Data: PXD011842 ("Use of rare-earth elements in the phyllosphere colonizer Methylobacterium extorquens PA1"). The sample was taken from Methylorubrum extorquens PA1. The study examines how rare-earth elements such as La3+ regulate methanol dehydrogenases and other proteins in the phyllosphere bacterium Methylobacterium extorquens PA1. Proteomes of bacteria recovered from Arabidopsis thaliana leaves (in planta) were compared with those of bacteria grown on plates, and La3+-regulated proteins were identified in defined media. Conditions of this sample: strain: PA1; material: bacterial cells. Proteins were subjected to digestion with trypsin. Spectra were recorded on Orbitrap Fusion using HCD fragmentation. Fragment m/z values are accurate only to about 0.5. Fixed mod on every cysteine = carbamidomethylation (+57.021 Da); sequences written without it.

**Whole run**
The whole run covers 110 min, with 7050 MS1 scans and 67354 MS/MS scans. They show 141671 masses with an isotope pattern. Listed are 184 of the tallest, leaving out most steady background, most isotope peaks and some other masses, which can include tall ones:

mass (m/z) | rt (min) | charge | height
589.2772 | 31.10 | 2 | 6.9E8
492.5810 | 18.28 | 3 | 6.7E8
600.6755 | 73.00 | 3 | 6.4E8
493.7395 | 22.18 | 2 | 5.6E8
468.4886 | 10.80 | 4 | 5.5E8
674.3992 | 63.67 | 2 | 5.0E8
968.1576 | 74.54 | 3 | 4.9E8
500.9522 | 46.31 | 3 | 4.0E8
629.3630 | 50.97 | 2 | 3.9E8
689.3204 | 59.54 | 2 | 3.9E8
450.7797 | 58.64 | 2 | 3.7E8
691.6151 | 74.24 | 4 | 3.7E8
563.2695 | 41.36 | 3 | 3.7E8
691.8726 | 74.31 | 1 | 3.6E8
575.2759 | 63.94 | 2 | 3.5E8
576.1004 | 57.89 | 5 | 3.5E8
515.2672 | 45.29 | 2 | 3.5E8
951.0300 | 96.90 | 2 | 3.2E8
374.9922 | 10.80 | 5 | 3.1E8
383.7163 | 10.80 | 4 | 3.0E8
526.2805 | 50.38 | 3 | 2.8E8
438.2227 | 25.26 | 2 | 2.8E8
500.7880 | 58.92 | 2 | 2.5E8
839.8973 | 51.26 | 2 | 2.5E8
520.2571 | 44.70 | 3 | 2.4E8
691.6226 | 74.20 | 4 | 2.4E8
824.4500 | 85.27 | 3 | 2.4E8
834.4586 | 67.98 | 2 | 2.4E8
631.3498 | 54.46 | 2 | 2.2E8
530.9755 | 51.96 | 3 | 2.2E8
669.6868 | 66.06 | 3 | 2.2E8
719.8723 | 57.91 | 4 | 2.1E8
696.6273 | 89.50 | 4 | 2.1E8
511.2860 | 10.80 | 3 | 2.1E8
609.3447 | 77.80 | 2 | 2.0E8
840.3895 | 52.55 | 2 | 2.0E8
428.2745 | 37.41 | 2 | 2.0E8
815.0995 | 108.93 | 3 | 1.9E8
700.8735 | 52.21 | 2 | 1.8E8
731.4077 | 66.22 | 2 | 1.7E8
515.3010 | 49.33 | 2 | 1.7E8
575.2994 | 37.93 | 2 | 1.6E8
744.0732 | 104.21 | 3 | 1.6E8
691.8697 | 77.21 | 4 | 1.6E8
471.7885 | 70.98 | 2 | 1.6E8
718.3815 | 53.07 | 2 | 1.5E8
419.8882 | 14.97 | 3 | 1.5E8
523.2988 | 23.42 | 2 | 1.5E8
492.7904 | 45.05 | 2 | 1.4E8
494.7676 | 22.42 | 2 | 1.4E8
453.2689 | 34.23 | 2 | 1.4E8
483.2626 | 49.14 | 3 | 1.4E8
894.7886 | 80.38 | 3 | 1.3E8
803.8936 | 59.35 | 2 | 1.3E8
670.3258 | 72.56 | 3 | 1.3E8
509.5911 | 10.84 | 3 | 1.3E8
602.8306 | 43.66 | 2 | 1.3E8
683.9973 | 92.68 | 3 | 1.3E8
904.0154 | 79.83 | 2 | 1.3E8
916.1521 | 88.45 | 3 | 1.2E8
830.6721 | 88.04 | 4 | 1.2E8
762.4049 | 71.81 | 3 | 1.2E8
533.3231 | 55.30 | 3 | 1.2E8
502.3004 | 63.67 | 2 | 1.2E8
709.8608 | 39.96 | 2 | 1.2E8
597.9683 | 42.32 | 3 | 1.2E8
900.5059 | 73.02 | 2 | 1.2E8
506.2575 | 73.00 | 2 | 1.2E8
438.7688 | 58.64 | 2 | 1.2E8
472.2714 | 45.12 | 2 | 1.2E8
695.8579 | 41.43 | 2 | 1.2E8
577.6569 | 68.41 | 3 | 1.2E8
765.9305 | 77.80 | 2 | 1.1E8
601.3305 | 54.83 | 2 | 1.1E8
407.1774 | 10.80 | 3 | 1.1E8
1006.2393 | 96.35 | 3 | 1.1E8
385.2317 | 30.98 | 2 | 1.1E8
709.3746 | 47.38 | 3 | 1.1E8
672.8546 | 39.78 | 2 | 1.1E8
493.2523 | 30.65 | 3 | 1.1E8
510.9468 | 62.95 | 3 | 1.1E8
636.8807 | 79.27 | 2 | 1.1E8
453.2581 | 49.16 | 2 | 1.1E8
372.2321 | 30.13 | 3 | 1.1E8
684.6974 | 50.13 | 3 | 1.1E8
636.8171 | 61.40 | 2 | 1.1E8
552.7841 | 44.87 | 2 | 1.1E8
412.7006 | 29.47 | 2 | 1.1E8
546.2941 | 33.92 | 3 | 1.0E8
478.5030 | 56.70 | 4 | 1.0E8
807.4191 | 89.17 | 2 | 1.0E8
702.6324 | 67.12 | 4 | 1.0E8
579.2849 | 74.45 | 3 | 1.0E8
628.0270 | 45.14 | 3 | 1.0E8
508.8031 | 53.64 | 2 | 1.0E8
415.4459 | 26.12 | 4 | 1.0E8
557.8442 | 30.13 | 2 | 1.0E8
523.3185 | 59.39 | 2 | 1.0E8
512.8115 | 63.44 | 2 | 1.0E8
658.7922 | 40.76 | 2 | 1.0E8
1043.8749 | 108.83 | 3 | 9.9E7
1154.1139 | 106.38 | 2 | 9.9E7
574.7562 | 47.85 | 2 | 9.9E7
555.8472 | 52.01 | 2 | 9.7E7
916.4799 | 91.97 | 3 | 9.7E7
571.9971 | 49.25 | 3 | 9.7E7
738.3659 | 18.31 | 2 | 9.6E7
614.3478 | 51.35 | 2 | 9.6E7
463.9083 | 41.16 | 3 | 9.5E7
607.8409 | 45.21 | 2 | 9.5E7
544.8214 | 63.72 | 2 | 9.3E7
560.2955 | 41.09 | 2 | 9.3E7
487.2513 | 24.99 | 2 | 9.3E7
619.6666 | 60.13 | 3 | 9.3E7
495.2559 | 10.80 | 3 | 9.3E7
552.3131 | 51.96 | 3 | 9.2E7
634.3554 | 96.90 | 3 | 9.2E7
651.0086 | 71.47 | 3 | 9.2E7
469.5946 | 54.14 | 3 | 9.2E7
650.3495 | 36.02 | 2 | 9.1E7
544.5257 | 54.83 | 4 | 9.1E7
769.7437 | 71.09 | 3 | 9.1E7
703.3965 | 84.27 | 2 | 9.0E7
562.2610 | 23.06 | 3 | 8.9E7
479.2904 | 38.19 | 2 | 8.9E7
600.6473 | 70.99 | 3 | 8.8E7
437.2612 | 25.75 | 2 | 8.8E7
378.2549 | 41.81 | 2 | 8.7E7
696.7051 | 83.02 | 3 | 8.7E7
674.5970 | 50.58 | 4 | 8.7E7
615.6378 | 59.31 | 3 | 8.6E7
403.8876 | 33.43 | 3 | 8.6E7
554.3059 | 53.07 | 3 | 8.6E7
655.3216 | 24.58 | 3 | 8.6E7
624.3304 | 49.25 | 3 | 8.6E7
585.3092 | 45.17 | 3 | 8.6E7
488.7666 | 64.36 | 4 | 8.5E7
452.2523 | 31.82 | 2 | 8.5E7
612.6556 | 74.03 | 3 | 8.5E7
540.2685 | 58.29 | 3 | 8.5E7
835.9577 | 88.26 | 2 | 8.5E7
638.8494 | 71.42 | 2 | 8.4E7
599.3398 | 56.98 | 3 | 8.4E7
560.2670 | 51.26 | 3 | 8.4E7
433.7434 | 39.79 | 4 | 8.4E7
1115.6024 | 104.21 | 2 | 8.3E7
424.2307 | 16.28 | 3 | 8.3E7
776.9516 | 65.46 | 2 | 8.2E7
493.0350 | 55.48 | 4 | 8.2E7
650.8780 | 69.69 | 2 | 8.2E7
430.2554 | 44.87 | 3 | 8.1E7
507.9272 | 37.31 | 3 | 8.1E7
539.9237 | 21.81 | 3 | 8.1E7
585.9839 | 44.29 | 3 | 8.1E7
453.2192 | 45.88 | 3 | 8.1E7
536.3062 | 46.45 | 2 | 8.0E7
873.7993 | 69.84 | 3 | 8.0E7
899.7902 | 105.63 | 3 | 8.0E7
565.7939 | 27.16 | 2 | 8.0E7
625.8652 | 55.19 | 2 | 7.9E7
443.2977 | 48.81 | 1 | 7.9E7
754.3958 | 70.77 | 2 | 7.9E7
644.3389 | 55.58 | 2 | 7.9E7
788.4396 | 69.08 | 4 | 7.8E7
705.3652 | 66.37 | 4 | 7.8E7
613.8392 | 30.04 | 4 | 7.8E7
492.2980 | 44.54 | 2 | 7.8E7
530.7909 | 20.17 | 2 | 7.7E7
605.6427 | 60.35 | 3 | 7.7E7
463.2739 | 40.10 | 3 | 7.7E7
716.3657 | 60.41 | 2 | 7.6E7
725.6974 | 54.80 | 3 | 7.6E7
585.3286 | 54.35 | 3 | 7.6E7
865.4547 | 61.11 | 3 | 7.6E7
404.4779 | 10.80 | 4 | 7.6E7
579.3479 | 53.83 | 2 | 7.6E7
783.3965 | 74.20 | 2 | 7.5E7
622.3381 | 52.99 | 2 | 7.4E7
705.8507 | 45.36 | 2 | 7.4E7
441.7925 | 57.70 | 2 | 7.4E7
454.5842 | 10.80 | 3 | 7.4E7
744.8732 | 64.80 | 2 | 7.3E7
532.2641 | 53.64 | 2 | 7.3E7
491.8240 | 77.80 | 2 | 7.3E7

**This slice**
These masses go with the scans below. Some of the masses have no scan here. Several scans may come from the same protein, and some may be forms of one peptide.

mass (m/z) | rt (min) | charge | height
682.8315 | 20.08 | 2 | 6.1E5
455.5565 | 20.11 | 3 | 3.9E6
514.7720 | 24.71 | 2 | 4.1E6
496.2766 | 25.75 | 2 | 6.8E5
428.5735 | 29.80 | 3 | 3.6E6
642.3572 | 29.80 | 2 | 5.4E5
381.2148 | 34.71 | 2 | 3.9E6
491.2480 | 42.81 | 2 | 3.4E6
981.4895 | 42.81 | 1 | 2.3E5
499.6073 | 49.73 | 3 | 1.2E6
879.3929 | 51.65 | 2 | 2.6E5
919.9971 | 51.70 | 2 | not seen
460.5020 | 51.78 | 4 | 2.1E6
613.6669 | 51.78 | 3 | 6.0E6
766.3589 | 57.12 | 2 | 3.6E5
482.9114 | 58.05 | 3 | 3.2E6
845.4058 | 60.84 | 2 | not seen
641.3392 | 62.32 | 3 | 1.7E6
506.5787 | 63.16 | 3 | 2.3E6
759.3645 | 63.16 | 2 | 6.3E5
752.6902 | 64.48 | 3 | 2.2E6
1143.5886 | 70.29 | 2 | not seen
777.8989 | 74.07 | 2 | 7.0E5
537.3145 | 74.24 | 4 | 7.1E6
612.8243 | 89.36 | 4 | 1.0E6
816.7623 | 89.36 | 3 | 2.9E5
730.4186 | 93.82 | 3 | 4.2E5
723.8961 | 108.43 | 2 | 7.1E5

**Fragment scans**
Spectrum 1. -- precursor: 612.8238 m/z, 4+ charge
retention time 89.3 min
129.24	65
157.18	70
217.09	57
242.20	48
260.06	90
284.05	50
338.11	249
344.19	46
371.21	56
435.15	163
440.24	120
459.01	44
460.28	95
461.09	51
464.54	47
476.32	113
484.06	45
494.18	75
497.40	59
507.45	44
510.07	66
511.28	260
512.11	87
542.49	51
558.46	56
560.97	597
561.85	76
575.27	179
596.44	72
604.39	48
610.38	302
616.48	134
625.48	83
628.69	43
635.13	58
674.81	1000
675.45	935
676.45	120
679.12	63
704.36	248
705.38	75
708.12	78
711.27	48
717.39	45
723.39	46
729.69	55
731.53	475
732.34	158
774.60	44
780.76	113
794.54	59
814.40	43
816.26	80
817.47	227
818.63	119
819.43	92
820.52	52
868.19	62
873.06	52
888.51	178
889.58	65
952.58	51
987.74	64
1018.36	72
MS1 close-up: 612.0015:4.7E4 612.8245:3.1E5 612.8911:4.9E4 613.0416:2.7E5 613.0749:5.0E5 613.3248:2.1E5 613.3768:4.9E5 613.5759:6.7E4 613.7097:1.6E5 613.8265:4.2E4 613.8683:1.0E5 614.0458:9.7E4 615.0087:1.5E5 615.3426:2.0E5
Top candidate: RDDNQLHAAVVELVALEDAEIK (confidence 0.99)
Peak identities: 242.20 (y2-H2O+) | 260.06 (y2+) | 371.21 (y3-H2O+) | 440.24 (b7++) | 460.28 (y4+) | 511.28 (b9++) | 560.97 (b10++) | 575.27 (y5+) | 610.38 (b11++) | 625.48 (b17+++) | 674.81 (b12++) | 704.36 (y6+) | 731.53 (b13++) | 780.76 (b14++) | 817.47 (y7+) | 818.63 (y7+ 13C) | 873.06 (b16++) | 888.51 (y8+) | 889.58 (y8+ 13C)

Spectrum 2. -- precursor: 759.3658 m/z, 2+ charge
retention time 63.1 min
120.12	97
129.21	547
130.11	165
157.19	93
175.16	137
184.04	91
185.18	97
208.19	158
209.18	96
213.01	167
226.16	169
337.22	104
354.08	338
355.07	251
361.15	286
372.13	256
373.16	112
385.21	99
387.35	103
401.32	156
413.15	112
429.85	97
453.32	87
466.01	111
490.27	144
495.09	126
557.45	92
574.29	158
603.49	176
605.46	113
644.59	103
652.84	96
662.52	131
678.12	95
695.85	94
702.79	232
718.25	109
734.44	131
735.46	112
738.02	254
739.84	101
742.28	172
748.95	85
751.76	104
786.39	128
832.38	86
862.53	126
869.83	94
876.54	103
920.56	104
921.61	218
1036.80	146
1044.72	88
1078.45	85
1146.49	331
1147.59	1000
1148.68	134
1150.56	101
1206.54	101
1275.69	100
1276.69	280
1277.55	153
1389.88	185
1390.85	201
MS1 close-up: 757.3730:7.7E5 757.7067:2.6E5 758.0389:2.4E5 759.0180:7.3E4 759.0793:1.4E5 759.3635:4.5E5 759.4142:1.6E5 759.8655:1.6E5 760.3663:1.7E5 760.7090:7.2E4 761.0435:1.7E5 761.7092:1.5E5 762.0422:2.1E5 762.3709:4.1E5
Top candidate: KNEPEWMLEWR (confidence 0.99)
Peak identities: 157.19 (y1-H2O+) | 175.16 (y1+) | 226.16 (b2-NH3+) | 354.08 (b3-H2O+) | 361.15 (y2+) | 372.13 (b3+) | 490.27 (y3+) | 603.49 (y4+) | 734.44 (y5+) | 920.56 (y6+) | 1146.49 (y8+) | 1275.69 (y9+) | 1389.88 (y10+) | 1390.85 (y10+ 13C)

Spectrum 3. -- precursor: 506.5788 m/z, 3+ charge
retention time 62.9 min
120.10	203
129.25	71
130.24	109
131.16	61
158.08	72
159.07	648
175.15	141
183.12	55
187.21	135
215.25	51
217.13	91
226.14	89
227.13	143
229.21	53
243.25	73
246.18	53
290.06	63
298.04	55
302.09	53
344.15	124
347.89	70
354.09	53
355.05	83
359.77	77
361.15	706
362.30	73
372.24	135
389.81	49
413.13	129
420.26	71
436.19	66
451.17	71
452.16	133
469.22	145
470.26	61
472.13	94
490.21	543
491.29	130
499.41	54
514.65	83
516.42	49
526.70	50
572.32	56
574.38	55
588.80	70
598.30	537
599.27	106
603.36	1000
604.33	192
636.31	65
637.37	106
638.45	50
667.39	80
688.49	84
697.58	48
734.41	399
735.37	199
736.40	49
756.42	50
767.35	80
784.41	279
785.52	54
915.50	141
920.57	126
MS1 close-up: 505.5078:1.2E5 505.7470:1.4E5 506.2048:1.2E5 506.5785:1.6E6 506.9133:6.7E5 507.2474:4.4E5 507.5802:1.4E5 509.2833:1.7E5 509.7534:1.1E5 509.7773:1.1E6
Same neutral mass as scan 2, at another charge and at about the same time. The peaks in common include scan 2's b3+, y1+, y2+, y3+, y4+, y5+ and y6+.
Top candidate: KNEPEWMLEWR (confidence 0.99)
Peak identities: 158.08 (y1-NH3+) | 159.07 (imm. W) | 175.15 (y1+) | 215.25 (a2+) | 226.14 (b2-NH3+) | 243.25 (b2+) | 344.15 (a3+ or y2-NH3+) | 361.15 (y2+) | 362.30 (y2+ 13C) | 372.24 (b3+) | 469.22 (b4+) | 470.26 (b4+ 13C) | 490.21 (y3+) | 491.29 (y3+ 13C) | 514.65 (b8++) | 598.30 (b5+) | 599.27 (b5+ 13C) | 603.36 (y4+) | 604.33 (y4+ 13C) | 734.41 (y5+) | 735.37 (y5+ 13C) | 767.35 (b6-NH3+) | 784.41 (b6+) | 785.52 (b6+ 13C) | 915.50 (b7+) | 920.57 (y6+)

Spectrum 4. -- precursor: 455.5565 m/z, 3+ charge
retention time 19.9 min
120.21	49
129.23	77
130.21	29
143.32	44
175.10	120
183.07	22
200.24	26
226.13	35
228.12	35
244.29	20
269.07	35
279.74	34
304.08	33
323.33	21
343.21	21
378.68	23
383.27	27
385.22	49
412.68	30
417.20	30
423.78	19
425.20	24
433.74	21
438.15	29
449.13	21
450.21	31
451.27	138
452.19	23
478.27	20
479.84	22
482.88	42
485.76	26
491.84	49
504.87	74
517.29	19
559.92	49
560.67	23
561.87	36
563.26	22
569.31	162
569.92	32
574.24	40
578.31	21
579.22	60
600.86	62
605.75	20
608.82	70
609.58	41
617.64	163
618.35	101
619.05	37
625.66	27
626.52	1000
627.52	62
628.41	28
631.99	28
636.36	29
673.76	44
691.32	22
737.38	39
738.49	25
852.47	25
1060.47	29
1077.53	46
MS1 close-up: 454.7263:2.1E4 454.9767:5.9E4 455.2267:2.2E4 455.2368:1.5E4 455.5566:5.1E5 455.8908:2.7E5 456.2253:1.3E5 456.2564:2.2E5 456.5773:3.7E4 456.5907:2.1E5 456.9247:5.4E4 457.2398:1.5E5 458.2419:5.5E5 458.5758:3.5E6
Top candidate: INERDTGQFER (confidence 0.99)
Peak identities: 120.21 (imm. F) | 175.10 (y1+) | 228.12 (b2+) | 304.08 (y2+) | 451.27 (y3+) | 452.19 (y3+ 13C) | 504.87 (y8++) | 569.31 (y9++) | 579.22 (y4+) | 617.64 (y10-H2O++ or y10-NH3++) | 626.52 (y10++) | 636.36 (y5+) | 737.38 (y6+) | 738.49 (y6+ 13C) | 852.47 (y7+)

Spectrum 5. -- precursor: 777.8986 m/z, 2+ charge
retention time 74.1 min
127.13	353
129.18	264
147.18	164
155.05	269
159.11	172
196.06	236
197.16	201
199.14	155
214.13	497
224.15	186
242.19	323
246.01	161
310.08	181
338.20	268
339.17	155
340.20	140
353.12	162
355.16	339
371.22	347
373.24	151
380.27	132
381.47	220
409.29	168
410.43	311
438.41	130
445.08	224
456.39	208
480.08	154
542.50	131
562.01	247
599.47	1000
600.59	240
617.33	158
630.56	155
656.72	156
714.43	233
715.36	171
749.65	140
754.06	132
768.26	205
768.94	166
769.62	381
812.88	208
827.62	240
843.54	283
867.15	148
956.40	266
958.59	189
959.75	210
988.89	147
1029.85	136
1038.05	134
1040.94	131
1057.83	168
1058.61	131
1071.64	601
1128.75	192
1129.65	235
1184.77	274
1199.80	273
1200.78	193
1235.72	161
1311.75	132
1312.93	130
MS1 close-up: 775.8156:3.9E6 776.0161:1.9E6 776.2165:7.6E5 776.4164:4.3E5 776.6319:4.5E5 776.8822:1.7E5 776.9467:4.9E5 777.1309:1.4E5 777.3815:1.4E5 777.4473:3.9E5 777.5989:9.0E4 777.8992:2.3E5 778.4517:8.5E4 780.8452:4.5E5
Top candidate: GPESLDEIDPEILK (confidence 0.98)
Peak identities: 127.13 (a2+) | 129.18 (y1-H2O+) | 147.18 (y1+) | 155.05 (b2+) | 242.19 (y2-H2O+) | 353.12 (b4-H2O+) | 355.16 (y3-H2O+) | 371.22 (b4+) | 373.24 (y3+) | 456.39 (a5+) | 599.47 (y5+) | 600.59 (y5+ 13C) | 714.43 (y6+) | 749.65 (y13++) | 768.94 (prec-H2O++) | 827.62 (y7+) | 956.40 (b9+ or y8+) | 1071.64 (y9+) | 1184.77 (y10+)

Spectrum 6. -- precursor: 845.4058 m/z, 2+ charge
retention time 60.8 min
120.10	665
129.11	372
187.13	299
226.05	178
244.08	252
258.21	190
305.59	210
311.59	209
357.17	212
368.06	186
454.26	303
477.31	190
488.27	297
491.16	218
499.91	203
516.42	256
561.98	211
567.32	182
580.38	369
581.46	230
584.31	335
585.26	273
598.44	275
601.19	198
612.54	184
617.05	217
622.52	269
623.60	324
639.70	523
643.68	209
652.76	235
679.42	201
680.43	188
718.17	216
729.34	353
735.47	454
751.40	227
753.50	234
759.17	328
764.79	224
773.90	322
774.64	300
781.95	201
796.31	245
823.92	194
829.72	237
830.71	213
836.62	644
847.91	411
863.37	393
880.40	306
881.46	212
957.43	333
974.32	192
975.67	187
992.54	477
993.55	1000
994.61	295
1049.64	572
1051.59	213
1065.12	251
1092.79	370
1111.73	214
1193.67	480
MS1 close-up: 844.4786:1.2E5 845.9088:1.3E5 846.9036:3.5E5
Top candidate: YGFETVIEMEKSEK (confidence 0.99)
Peak identities: 120.10 (imm. F) | 129.11 (y1-H2O+) | 258.21 (y2-H2O+) | 368.06 (b3+) | 491.16 (y4+) | 580.38 (b5-H2O+) | 598.44 (b5+) | 679.42 (b6-H2O+) | 735.47 (y12++) | 751.40 (y6+) | 836.62 (prec-H2O++) | 880.40 (y7+) | 881.46 (y7+ 13C) | 993.55 (y8+) | 994.61 (y8+ 13C) | 1092.79 (y9+) | 1193.67 (y10+)

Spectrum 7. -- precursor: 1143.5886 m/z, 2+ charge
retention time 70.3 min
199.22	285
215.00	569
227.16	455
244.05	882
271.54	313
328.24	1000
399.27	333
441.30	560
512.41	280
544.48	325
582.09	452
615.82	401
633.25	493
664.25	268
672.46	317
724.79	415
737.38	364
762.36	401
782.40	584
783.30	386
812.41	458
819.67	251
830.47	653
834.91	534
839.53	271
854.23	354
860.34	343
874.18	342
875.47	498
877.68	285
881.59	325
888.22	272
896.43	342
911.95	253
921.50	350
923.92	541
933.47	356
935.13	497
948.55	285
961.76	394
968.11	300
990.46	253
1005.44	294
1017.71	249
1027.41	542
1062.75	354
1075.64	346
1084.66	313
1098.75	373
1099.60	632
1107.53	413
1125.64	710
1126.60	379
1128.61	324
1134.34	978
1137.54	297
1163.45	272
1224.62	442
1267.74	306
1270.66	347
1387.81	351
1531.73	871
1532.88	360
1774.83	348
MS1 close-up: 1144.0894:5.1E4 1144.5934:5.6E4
Top candidate: TLIIADKGSYVSYLEGCTAPK (confidence 0.99)
Peak identities: 215.00 (b2+) | 244.05 (y2+) | 328.24 (b3+) | 441.30 (b4+) | 512.41 (b5+) | 633.25 (y6+) | 762.36 (y7+) | 812.41 (b8+) | 830.47 (y15++) | 875.47 (y8+) | 881.59 (b9-H2O+) | 888.22 (y16++) | 923.92 (y17++) | 1125.64 (y10+) | 1126.60 (y10+ 13C) | 1134.34 (prec-H2O++) | 1224.62 (y11+) | 1387.81 (y12+) | 1531.73 (y14+) | 1532.88 (y14+ 13C) | 1774.83 (y16+)

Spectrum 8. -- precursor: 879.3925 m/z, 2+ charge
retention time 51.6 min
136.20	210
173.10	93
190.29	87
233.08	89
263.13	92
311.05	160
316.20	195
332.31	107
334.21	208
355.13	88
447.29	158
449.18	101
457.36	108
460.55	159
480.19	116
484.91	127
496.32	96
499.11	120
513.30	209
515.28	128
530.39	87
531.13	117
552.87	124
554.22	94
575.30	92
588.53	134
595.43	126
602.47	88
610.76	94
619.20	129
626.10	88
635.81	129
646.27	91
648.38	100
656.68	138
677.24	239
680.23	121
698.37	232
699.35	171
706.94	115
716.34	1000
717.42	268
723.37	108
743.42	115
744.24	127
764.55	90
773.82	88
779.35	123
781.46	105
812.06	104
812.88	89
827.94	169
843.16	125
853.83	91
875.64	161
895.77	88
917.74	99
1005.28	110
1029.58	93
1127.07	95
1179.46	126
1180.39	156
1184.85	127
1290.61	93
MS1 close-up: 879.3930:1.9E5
Top candidate: YSTVQNWYPGDNEGK (confidence 0.90)
Peak identities: 233.08 (b2-H2O+) | 316.20 (y3-NH3+) | 334.21 (b3-H2O+) | 447.29 (y4+) | 619.20 (y6+) | 716.34 (y7+) | 717.42 (y7+ 13C) | 1179.46 (y10+)

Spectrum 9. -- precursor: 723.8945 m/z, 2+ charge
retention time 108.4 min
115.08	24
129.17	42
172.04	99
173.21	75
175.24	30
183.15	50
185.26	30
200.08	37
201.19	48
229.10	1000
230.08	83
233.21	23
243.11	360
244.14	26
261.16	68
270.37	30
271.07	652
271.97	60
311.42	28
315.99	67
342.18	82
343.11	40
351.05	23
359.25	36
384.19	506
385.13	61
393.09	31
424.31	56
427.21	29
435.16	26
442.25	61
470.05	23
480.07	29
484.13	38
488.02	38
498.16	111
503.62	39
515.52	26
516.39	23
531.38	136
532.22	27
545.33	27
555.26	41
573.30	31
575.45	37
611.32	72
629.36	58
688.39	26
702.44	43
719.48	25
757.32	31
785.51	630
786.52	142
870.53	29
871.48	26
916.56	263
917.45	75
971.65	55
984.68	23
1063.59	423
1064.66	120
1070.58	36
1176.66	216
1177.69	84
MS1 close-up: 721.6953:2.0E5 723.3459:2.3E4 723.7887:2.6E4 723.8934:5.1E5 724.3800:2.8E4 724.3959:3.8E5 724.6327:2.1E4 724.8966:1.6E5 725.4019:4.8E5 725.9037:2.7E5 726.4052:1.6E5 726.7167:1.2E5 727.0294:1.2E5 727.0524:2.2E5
Top candidate: [+43.0058]-AGVIFMPISEAIR (confidence 0.90)
Peak identities: 115.08 (b1+) | 172.04 (b2+) | 175.24 (y1+) | 243.11 (a3+) | 271.07 (b3+) | 342.18 (y3-NH3+) | 359.25 (y3+) | 384.19 (b4+) | 385.13 (b4+ 13C) | 531.38 (b5+) | 532.22 (b5+ 13C) | 575.45 (y5+) | 688.39 (y6+) | 785.51 (y7+) | 786.52 (y7+ 13C) | 916.56 (y8+) | 917.45 (y8+ 13C) | 1063.59 (y9+) | 1064.66 (y9+ 13C) | 1070.58 (b10-H2O+) | 1176.66 (y10+) | 1177.69 (y10+ 13C)

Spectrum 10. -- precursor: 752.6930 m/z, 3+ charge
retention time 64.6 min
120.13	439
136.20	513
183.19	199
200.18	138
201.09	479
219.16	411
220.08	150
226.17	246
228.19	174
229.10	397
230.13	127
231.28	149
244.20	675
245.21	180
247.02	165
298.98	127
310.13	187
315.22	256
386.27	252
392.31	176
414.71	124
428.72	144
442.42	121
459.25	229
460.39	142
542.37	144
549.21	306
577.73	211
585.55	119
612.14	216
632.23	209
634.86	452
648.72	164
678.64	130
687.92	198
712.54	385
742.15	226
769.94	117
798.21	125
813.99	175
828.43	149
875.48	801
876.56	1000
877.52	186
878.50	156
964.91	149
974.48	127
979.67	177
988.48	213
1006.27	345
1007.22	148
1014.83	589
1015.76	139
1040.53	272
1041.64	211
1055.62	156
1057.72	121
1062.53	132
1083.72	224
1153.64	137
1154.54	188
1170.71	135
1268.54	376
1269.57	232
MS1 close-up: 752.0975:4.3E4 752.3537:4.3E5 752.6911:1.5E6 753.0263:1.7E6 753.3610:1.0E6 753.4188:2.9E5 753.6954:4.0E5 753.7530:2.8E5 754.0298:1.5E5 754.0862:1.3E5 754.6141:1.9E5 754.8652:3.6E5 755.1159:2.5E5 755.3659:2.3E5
Top candidate: VEYDRVDYNNIYYYAAPK (confidence 0.99)
Peak identities: 136.20 (imm. Y) | 201.09 (a2+) | 226.17 (y2-H2O+) | 229.10 (b2+) | 244.20 (y2+) | 315.22 (y3+) | 386.27 (y4+) | 392.31 (b3+) | 549.21 (y5+) | 577.73 (b9++) | 634.86 (b10++) | 712.54 (y6+) | 875.48 (y7+) | 988.48 (y8+) | 1014.83 (y16++) | 1040.53 (b8+) | 1041.64 (b8+ 13C) | 1055.62 (b17++) | 1154.54 (b9+) | 1268.54 (b10+) | 1269.57 (b10+ 13C)

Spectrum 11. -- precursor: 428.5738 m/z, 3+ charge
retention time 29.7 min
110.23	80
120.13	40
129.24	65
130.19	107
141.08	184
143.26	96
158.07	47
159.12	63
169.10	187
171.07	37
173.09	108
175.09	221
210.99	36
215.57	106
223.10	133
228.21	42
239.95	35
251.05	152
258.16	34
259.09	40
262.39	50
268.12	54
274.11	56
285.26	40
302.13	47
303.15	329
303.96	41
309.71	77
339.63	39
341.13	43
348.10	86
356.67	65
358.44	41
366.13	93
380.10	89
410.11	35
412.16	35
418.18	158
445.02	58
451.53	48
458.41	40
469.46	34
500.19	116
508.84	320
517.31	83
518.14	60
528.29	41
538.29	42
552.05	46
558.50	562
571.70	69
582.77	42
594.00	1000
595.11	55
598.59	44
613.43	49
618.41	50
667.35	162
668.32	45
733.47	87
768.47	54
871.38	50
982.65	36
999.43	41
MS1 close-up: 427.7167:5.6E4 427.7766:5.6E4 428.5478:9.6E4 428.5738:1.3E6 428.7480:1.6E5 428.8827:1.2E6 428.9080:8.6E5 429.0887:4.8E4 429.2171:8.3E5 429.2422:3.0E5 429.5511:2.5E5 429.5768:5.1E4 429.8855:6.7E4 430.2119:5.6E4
Top candidate: PAVQETIDRVR (confidence 0.99)
Peak identities: 141.08 (a2+) | 158.07 (y1-NH3+) | 169.10 (b2+) | 175.09 (y1+) | 215.57 (y3++) | 268.12 (b3+) | 274.11 (y2+) | 380.10 (y6++) | 445.02 (y7++) | 500.19 (y8-H2O++ or y8-NH3++) | 508.84 (y8++) | 528.29 (y4-NH3+) | 558.50 (y9++) | 594.00 (y10++)

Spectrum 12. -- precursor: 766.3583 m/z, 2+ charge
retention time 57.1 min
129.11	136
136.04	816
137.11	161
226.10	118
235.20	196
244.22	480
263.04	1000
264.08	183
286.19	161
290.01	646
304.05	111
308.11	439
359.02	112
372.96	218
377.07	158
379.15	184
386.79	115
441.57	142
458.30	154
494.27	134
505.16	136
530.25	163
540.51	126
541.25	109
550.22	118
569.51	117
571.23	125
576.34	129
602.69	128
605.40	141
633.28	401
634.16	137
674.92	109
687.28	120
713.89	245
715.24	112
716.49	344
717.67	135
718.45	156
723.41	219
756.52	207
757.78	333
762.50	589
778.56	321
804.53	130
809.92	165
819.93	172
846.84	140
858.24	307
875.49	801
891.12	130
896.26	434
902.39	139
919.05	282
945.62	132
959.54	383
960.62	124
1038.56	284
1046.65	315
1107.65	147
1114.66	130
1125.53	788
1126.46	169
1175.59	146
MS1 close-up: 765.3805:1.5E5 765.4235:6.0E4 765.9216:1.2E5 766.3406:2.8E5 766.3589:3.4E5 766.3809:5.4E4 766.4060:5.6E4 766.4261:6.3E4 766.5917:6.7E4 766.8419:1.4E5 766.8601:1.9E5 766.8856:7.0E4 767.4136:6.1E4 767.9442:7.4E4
Compared with scan 7, the neutral mass is about 754.46 Da lighter. Recurring here: that scan's y2+, y6+, y7+, y8+ and y10+.
Top candidate: GSYVSYLEGCTAPK (confidence 0.99)
Peak identities: 129.11 (y1-H2O+) | 136.04 (imm. Y) | 226.10 (y2-H2O+) | 244.22 (y2+) | 308.11 (b3+) | 379.15 (a4+) | 494.27 (b5+) | 576.34 (y5+) | 633.28 (y6+) | 634.16 (y6+ 13C) | 757.78 (prec-H2O++) | 762.50 (y7+) | 875.49 (y8+) | 1038.56 (y9+) | 1125.53 (y10+) | 1126.46 (y10+ 13C)

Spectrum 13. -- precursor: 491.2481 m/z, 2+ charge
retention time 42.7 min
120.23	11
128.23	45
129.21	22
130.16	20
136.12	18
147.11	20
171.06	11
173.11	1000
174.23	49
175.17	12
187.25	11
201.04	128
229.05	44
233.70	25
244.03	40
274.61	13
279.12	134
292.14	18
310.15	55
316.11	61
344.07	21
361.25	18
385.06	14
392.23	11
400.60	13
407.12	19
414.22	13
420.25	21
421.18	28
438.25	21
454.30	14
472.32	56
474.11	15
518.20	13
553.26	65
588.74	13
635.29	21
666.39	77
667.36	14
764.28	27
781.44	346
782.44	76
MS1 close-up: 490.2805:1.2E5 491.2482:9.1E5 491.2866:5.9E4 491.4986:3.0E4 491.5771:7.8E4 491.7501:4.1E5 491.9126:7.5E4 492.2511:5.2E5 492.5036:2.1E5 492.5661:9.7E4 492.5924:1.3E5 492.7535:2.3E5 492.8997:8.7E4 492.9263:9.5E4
Top candidate: SIDLDQYK (confidence 0.99)
Peak identities: 147.11 (y1+) | 173.11 (a2+) | 201.04 (b2+) | 310.15 (y2+) | 316.11 (b3+) | 420.25 (y3-H2O+) | 421.18 (y3-NH3+) | 438.25 (y3+) | 553.26 (y4+) | 666.39 (y5+) | 667.36 (y5+ 13C) | 764.28 (y6-NH3+) | 781.44 (y6+) | 782.44 (y6+ 13C)

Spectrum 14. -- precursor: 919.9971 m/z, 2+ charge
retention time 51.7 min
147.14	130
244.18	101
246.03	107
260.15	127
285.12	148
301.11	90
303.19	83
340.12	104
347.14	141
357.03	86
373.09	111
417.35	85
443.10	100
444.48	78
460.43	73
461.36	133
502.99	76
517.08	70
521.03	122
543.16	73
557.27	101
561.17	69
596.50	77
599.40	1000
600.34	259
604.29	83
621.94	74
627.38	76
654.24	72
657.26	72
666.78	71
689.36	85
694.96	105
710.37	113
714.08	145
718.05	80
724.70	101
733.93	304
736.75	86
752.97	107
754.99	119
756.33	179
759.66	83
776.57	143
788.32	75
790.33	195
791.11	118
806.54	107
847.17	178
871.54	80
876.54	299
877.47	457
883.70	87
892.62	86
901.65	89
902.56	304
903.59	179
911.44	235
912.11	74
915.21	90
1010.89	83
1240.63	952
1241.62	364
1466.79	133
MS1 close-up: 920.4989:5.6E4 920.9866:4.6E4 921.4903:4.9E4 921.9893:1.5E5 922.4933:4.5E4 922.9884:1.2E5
Compared with scan 5, this peptide measures about 284.20 Da heavier. Recurring here: scan 5's y1+, y3+ and y5+.
Top candidate: RKGPESLDEIDPEILK (confidence 0.90)
Peak identities: 147.14 (y1+) | 260.15 (y2+) | 285.12 (b2+) | 373.09 (y3+) | 599.40 (y5+) | 600.34 (y5+ 13C) | 627.38 (a6+) | 733.93 (b13++) | 847.17 (b15++) | 883.70 (b8+) | 1240.63 (b11+) | 1241.62 (b11+ 13C) | 1466.79 (b13+)

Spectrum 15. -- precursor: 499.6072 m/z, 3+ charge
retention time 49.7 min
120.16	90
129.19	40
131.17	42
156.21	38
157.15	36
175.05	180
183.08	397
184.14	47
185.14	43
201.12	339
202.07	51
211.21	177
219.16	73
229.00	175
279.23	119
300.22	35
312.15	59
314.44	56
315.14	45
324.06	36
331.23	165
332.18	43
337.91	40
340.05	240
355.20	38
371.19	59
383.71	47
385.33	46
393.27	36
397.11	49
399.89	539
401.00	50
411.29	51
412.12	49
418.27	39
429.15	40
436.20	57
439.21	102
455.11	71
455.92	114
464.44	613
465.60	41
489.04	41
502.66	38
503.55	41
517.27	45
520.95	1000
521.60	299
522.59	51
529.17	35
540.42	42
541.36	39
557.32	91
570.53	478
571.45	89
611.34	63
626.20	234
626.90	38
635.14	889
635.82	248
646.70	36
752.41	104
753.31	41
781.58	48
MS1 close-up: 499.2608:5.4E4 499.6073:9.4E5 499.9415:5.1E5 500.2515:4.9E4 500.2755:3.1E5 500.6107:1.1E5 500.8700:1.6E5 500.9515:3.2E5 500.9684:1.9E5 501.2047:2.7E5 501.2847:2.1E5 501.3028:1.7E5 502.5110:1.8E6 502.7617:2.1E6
Top candidate: EVEVLEGIAPERR (confidence 0.99)
Peak identities: 175.05 (y1+) | 201.12 (a2+) | 211.21 (b2-H2O+) | 229.00 (b2+) | 279.23 (y4++) | 331.23 (y2+) | 340.05 (b3-H2O+) | 371.19 (y6++) | 399.89 (y7++) | 439.21 (b4-H2O+) | 464.44 (y8++) | 520.95 (y9++) | 557.32 (y4+) | 570.53 (y10++) | 626.20 (y11-H2O++ or y11-NH3++) | 635.14 (y11++)

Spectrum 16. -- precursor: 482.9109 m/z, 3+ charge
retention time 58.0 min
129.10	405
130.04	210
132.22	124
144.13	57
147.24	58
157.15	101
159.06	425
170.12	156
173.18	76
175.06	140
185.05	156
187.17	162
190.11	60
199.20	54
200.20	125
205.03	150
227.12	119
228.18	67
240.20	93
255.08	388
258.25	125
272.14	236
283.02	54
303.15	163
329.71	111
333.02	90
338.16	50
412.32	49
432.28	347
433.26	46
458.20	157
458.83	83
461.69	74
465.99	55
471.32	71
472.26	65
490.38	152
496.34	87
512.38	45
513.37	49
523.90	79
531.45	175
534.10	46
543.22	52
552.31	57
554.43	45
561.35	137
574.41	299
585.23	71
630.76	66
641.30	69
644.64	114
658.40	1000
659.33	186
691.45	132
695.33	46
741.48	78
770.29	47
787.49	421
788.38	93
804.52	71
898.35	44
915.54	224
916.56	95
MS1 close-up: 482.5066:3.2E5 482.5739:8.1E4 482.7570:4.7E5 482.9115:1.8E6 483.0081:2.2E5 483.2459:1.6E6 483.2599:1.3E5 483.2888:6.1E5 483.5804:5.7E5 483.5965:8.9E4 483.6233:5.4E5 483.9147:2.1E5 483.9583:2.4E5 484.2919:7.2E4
Top candidate: WLTMKEPEWAR (confidence 0.99)
Peak identities: 157.15 (y1-H2O+) | 159.06 (imm. W) | 175.06 (y1+) | 272.14 (a2+) | 329.71 (y5++) | 432.28 (y3+) | 433.26 (y3+ 13C) | 458.20 (y7++) | 523.90 (y8++) | 561.35 (y4+) | 574.41 (y9++) | 658.40 (y5+) | 659.33 (y5+ 13C) | 787.49 (y6+) | 788.38 (y6+ 13C) | 915.54 (y7+) | 916.56 (y7+ 13C)

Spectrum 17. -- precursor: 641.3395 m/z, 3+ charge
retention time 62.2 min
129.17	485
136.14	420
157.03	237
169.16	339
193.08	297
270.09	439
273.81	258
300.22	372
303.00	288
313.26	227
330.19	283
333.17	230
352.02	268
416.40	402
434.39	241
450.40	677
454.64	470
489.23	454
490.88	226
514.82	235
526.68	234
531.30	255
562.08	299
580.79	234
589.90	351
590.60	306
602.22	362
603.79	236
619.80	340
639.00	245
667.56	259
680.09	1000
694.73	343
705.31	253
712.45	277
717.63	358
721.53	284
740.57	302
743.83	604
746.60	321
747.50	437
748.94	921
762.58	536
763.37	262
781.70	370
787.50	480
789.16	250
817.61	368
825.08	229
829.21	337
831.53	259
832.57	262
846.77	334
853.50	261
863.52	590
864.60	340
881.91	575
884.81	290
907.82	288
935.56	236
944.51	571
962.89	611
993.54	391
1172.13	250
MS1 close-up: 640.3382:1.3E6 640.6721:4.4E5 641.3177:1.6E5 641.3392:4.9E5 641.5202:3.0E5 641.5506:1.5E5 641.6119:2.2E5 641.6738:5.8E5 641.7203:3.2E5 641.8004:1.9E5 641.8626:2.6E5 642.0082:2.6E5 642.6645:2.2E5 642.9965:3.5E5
Top candidate: SKISWTQVETGSAITWK (confidence 0.99)
Peak identities: 129.17 (y1-H2O+) | 333.17 (y2+) | 416.40 (b4+ or b7++) | 434.39 (y3+) | 580.79 (b10++) | 602.22 (b5+) | 705.31 (y6+) | 762.58 (y7+) | 831.53 (b7+) | 863.52 (y8+) | 864.60 (y8+ 13C)

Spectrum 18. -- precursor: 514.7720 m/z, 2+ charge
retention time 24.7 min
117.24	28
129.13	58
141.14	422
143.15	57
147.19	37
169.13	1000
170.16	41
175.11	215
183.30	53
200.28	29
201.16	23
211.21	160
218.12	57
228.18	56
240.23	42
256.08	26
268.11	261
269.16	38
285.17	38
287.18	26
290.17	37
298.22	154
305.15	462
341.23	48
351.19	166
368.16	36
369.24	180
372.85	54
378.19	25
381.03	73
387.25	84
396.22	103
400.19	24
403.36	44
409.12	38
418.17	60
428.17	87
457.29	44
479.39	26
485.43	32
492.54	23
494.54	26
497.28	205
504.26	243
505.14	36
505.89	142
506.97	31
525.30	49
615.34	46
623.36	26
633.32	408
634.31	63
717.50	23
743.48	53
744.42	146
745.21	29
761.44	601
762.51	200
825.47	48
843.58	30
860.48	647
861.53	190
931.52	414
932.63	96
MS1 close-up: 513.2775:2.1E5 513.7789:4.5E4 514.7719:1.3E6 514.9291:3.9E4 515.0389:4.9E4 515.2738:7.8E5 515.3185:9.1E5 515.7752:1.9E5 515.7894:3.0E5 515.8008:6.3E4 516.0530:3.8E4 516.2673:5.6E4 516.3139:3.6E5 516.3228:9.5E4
Compared with scan 11, this peptide measures about 255.17 Da lighter. Shared peaks include that scan's b2+, b3+ and y1+.
Top candidate: PAVQETIDR (confidence 0.99)
Peak identities: 141.14 (a2+) | 169.13 (b2+) | 175.11 (y1+) | 240.23 (a3+) | 268.11 (b3+) | 290.17 (y2+) | 378.19 (b4-H2O+) | 396.22 (b4+) | 403.36 (y3+) | 497.28 (a5+) | 504.26 (y4+) | 505.14 (y4+ 13C) | 505.89 (prec-H2O++) | 525.30 (b5+) | 615.34 (y5-H2O+) | 633.32 (y5+) | 634.31 (y5+ 13C) | 744.42 (y6-NH3+) | 761.44 (y6+) | 762.51 (y6+ 13C) | 860.48 (y7+) | 861.53 (y7+ 13C) | 931.52 (y8+) | 932.63 (y8+ 13C)

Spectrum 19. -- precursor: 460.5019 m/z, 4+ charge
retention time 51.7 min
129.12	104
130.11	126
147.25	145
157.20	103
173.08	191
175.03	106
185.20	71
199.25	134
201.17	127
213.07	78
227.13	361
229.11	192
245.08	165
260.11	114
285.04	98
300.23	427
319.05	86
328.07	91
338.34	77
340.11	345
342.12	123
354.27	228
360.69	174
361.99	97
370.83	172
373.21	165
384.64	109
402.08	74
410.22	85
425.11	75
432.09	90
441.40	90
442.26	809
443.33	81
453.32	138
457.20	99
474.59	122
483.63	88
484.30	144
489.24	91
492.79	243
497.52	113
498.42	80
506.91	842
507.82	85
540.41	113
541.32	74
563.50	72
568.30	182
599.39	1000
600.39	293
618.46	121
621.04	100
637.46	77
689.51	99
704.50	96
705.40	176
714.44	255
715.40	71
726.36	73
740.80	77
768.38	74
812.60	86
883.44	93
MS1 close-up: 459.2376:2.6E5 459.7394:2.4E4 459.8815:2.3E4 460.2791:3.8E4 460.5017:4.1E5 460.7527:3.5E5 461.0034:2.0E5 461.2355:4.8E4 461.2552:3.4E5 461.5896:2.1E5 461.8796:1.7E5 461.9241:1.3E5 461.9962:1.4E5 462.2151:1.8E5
The same neutral mass as scan 14, in a different charge state and at about the same time. Recurring here: that scan's b8+, y1+, y2+, y3+ and y5+.
Top candidate: RKGPESLDEIDPEILK (confidence 0.99)
Peak identities: 129.12 (a1+ or y1-H2O+) | 130.11 (y1-NH3+) | 147.25 (y1+) | 260.11 (y2+) | 285.04 (b2+ or b5++) | 300.23 (y5++) | 338.34 (b9+++) | 342.12 (b3+) | 373.21 (y3+) | 442.26 (b8++) | 484.30 (y4-H2O+) | 506.91 (b9++) | 563.50 (b10++) | 568.30 (b5+) | 599.39 (y5+) | 600.39 (y5+ 13C) | 621.04 (b11++) | 637.46 (b6-H2O+) | 714.44 (y6+) | 715.40 (y6+ 13C) | 768.38 (b7+) | 883.44 (b8+)

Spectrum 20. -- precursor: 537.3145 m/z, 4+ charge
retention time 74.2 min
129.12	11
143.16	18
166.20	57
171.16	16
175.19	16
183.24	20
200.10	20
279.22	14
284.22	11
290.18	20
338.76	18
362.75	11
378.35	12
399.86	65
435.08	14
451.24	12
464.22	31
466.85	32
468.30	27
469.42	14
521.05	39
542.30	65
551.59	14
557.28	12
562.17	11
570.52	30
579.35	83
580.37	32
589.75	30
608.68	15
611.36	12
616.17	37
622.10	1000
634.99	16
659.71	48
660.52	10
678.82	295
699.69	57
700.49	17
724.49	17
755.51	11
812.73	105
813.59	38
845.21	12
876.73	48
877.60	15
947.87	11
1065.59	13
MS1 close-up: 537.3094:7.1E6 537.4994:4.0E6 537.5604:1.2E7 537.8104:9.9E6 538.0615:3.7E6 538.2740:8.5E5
Relative to scan 15, this peptide measures about 649.43 Da heavier. Recurring here: scan 15's y7++, y8++, y9++ and y10++.
Top candidate: LGIPLREVEVLEGIAPERR (confidence 0.99)
Peak identities: 166.20 (y2++) | 399.86 (y7++) | 464.22 (y8++) | 521.05 (y9++) | 570.52 (y10++) | 622.10 (y16+++) | 659.71 (y17+++) | 678.82 (y18+++)

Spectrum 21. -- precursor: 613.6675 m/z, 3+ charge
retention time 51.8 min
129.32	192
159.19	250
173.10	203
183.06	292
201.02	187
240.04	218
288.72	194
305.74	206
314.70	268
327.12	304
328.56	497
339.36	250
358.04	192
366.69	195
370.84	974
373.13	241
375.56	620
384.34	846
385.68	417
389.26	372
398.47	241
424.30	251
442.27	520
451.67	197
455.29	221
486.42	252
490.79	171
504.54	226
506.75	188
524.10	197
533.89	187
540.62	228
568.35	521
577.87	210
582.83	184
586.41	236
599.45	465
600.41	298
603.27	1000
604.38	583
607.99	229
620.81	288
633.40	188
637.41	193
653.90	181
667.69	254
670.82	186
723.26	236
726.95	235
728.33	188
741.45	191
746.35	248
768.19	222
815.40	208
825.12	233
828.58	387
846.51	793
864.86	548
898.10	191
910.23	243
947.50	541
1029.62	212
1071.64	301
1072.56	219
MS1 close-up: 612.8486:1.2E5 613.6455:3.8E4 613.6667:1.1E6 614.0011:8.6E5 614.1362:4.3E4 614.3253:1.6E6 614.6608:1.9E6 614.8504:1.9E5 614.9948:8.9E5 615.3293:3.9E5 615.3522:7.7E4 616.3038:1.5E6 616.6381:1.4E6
The same neutral mass as scan 19, at another charge and at about the same time. Shared peaks include that scan's b5+, b8++, b9++, b11++ and y5+.
Top candidate: RKGPESLDEIDPEILK (confidence 0.99)
Peak identities: 328.56 (b6++) | 358.04 (y6++) | 442.27 (b8++) | 506.75 (b9++) | 568.35 (b5+) | 599.45 (y5+) | 607.99 (prec-H2O+++) | 620.81 (b11++) | 637.41 (b6-H2O+) | 1071.64 (y9+) | 1072.56 (y9+ 13C)

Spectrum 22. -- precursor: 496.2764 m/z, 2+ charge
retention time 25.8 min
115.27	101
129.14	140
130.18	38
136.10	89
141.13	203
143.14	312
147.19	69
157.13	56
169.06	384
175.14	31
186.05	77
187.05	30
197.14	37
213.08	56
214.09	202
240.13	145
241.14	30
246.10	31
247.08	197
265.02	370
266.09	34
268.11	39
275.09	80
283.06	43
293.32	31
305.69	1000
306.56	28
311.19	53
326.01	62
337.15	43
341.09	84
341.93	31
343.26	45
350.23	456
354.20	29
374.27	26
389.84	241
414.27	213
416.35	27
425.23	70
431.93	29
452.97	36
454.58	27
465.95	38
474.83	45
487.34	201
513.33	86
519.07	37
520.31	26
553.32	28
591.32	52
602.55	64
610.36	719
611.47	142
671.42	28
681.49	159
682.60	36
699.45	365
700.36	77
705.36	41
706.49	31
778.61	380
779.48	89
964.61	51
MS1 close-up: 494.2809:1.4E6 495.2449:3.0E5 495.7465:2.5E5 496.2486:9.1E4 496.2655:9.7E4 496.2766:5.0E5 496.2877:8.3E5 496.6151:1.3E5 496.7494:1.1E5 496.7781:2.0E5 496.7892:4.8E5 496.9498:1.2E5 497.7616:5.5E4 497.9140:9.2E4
Top candidate: EYPDLVKK (confidence 0.98)
Peak identities: 129.14 (y1-H2O+) | 136.10 (imm. Y) | 147.19 (y1+) | 265.02 (a2+) | 275.09 (y2+ or b2-H2O+) | 350.23 (y6++) | 374.27 (y3+) | 389.84 (b3+) | 681.49 (y6-H2O+) | 682.60 (y6-H2O+ 13C) | 699.45 (y6+) | 700.36 (y6+ 13C)

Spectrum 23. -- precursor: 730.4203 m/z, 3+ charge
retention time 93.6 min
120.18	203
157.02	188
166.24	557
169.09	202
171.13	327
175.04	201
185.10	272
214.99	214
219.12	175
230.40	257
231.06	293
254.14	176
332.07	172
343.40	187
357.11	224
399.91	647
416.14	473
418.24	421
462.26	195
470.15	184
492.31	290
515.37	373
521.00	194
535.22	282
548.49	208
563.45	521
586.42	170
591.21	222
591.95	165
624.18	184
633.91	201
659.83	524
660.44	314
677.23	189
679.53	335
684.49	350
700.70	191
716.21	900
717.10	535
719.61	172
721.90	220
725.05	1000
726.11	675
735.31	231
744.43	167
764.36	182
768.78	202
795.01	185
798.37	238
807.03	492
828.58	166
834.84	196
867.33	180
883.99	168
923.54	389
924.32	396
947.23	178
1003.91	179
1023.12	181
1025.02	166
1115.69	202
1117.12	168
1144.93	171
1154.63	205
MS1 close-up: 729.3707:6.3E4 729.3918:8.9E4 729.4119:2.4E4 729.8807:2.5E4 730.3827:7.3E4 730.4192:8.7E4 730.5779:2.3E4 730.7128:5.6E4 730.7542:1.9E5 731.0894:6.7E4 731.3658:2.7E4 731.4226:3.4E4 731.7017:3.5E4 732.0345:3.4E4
Top candidate: [+43.0058]-LGIPLREVEVLEGIAPERR (confidence 0.35)
Peak identities: 157.02 (b1+ or y1-H2O+) | 166.24 (y2++) | 175.04 (y1+) | 399.91 (y7++) | 521.00 (y9++) | 684.49 (y12++) | 725.05 (b13++) | 798.37 (y7+) | 883.99 (y15++)

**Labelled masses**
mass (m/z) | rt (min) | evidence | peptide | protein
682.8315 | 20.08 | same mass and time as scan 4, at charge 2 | INERDTGQFER | sufB
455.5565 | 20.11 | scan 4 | INERDTGQFER | sufB
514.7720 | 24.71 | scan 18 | PAVQETIDR | sufB
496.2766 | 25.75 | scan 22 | EYPDLVKK | sufB
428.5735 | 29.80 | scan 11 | PAVQETIDRVR | sufB
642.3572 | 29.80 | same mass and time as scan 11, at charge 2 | PAVQETIDRVR | sufB
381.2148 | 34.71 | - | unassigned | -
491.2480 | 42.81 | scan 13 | SIDLDQYK | sufB
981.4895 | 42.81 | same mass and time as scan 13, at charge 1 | SIDLDQYK | sufB
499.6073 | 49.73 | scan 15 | EVEVLEGIAPERR | sufB
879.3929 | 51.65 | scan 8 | YSTVQNWYPGDNEGK | sufB
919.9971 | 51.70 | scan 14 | RKGPESLDEIDPEILK | sufB
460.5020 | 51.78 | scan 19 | RKGPESLDEIDPEILK | sufB
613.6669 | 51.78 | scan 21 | RKGPESLDEIDPEILK | sufB
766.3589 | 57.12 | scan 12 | GSYVSYLEGCTAPK | sufB
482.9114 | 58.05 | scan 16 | WLTMKEPEWAR | sufB
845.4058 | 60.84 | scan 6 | YGFETVIEMEKSEK | sufB
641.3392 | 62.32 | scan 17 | SKISWTQVETGSAITWK | sufB
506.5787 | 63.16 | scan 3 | KNEPEWMLEWR | sufB
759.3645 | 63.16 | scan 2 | KNEPEWMLEWR | sufB
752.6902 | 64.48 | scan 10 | VEYDRVDYNNIYYYAAPK | sufB
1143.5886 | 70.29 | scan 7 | TLIIADKGSYVSYLEGCTAPK | sufB
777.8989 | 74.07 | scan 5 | GPESLDEIDPEILK | sufB
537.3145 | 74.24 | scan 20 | LGIPLREVEVLEGIAPERR | sufB
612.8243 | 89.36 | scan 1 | RDDNQLHAAVVELVALEDAEIK | sufB
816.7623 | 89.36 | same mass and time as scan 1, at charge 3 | RDDNQLHAAVVELVALEDAEIK | sufB
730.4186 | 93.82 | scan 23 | [+43.0058]-LGIPLREVEVLEGIAPERR (only a guess) | sufB, if the peptide is right
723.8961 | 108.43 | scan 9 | [+43.0058]-AGVIFMPISEAIR | sufB

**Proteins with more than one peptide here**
- Scans 1, 2, 3, 4, 5, 6, 7, 8, 9, 10, 11, 12, 13, 14, 15, 16, 17, 18, 19, 20, 21 and 22: 19 peptides of Fe-S cluster assembly protein SufB (sufB, A0AAX3WCG5, Methylorubrum extorquens). These scans cover residues 2-34, 48-58, 65-109, 114-132, 155-175, 220-288 and 306-322 of its 489 residues. Scan 23 may belong here too.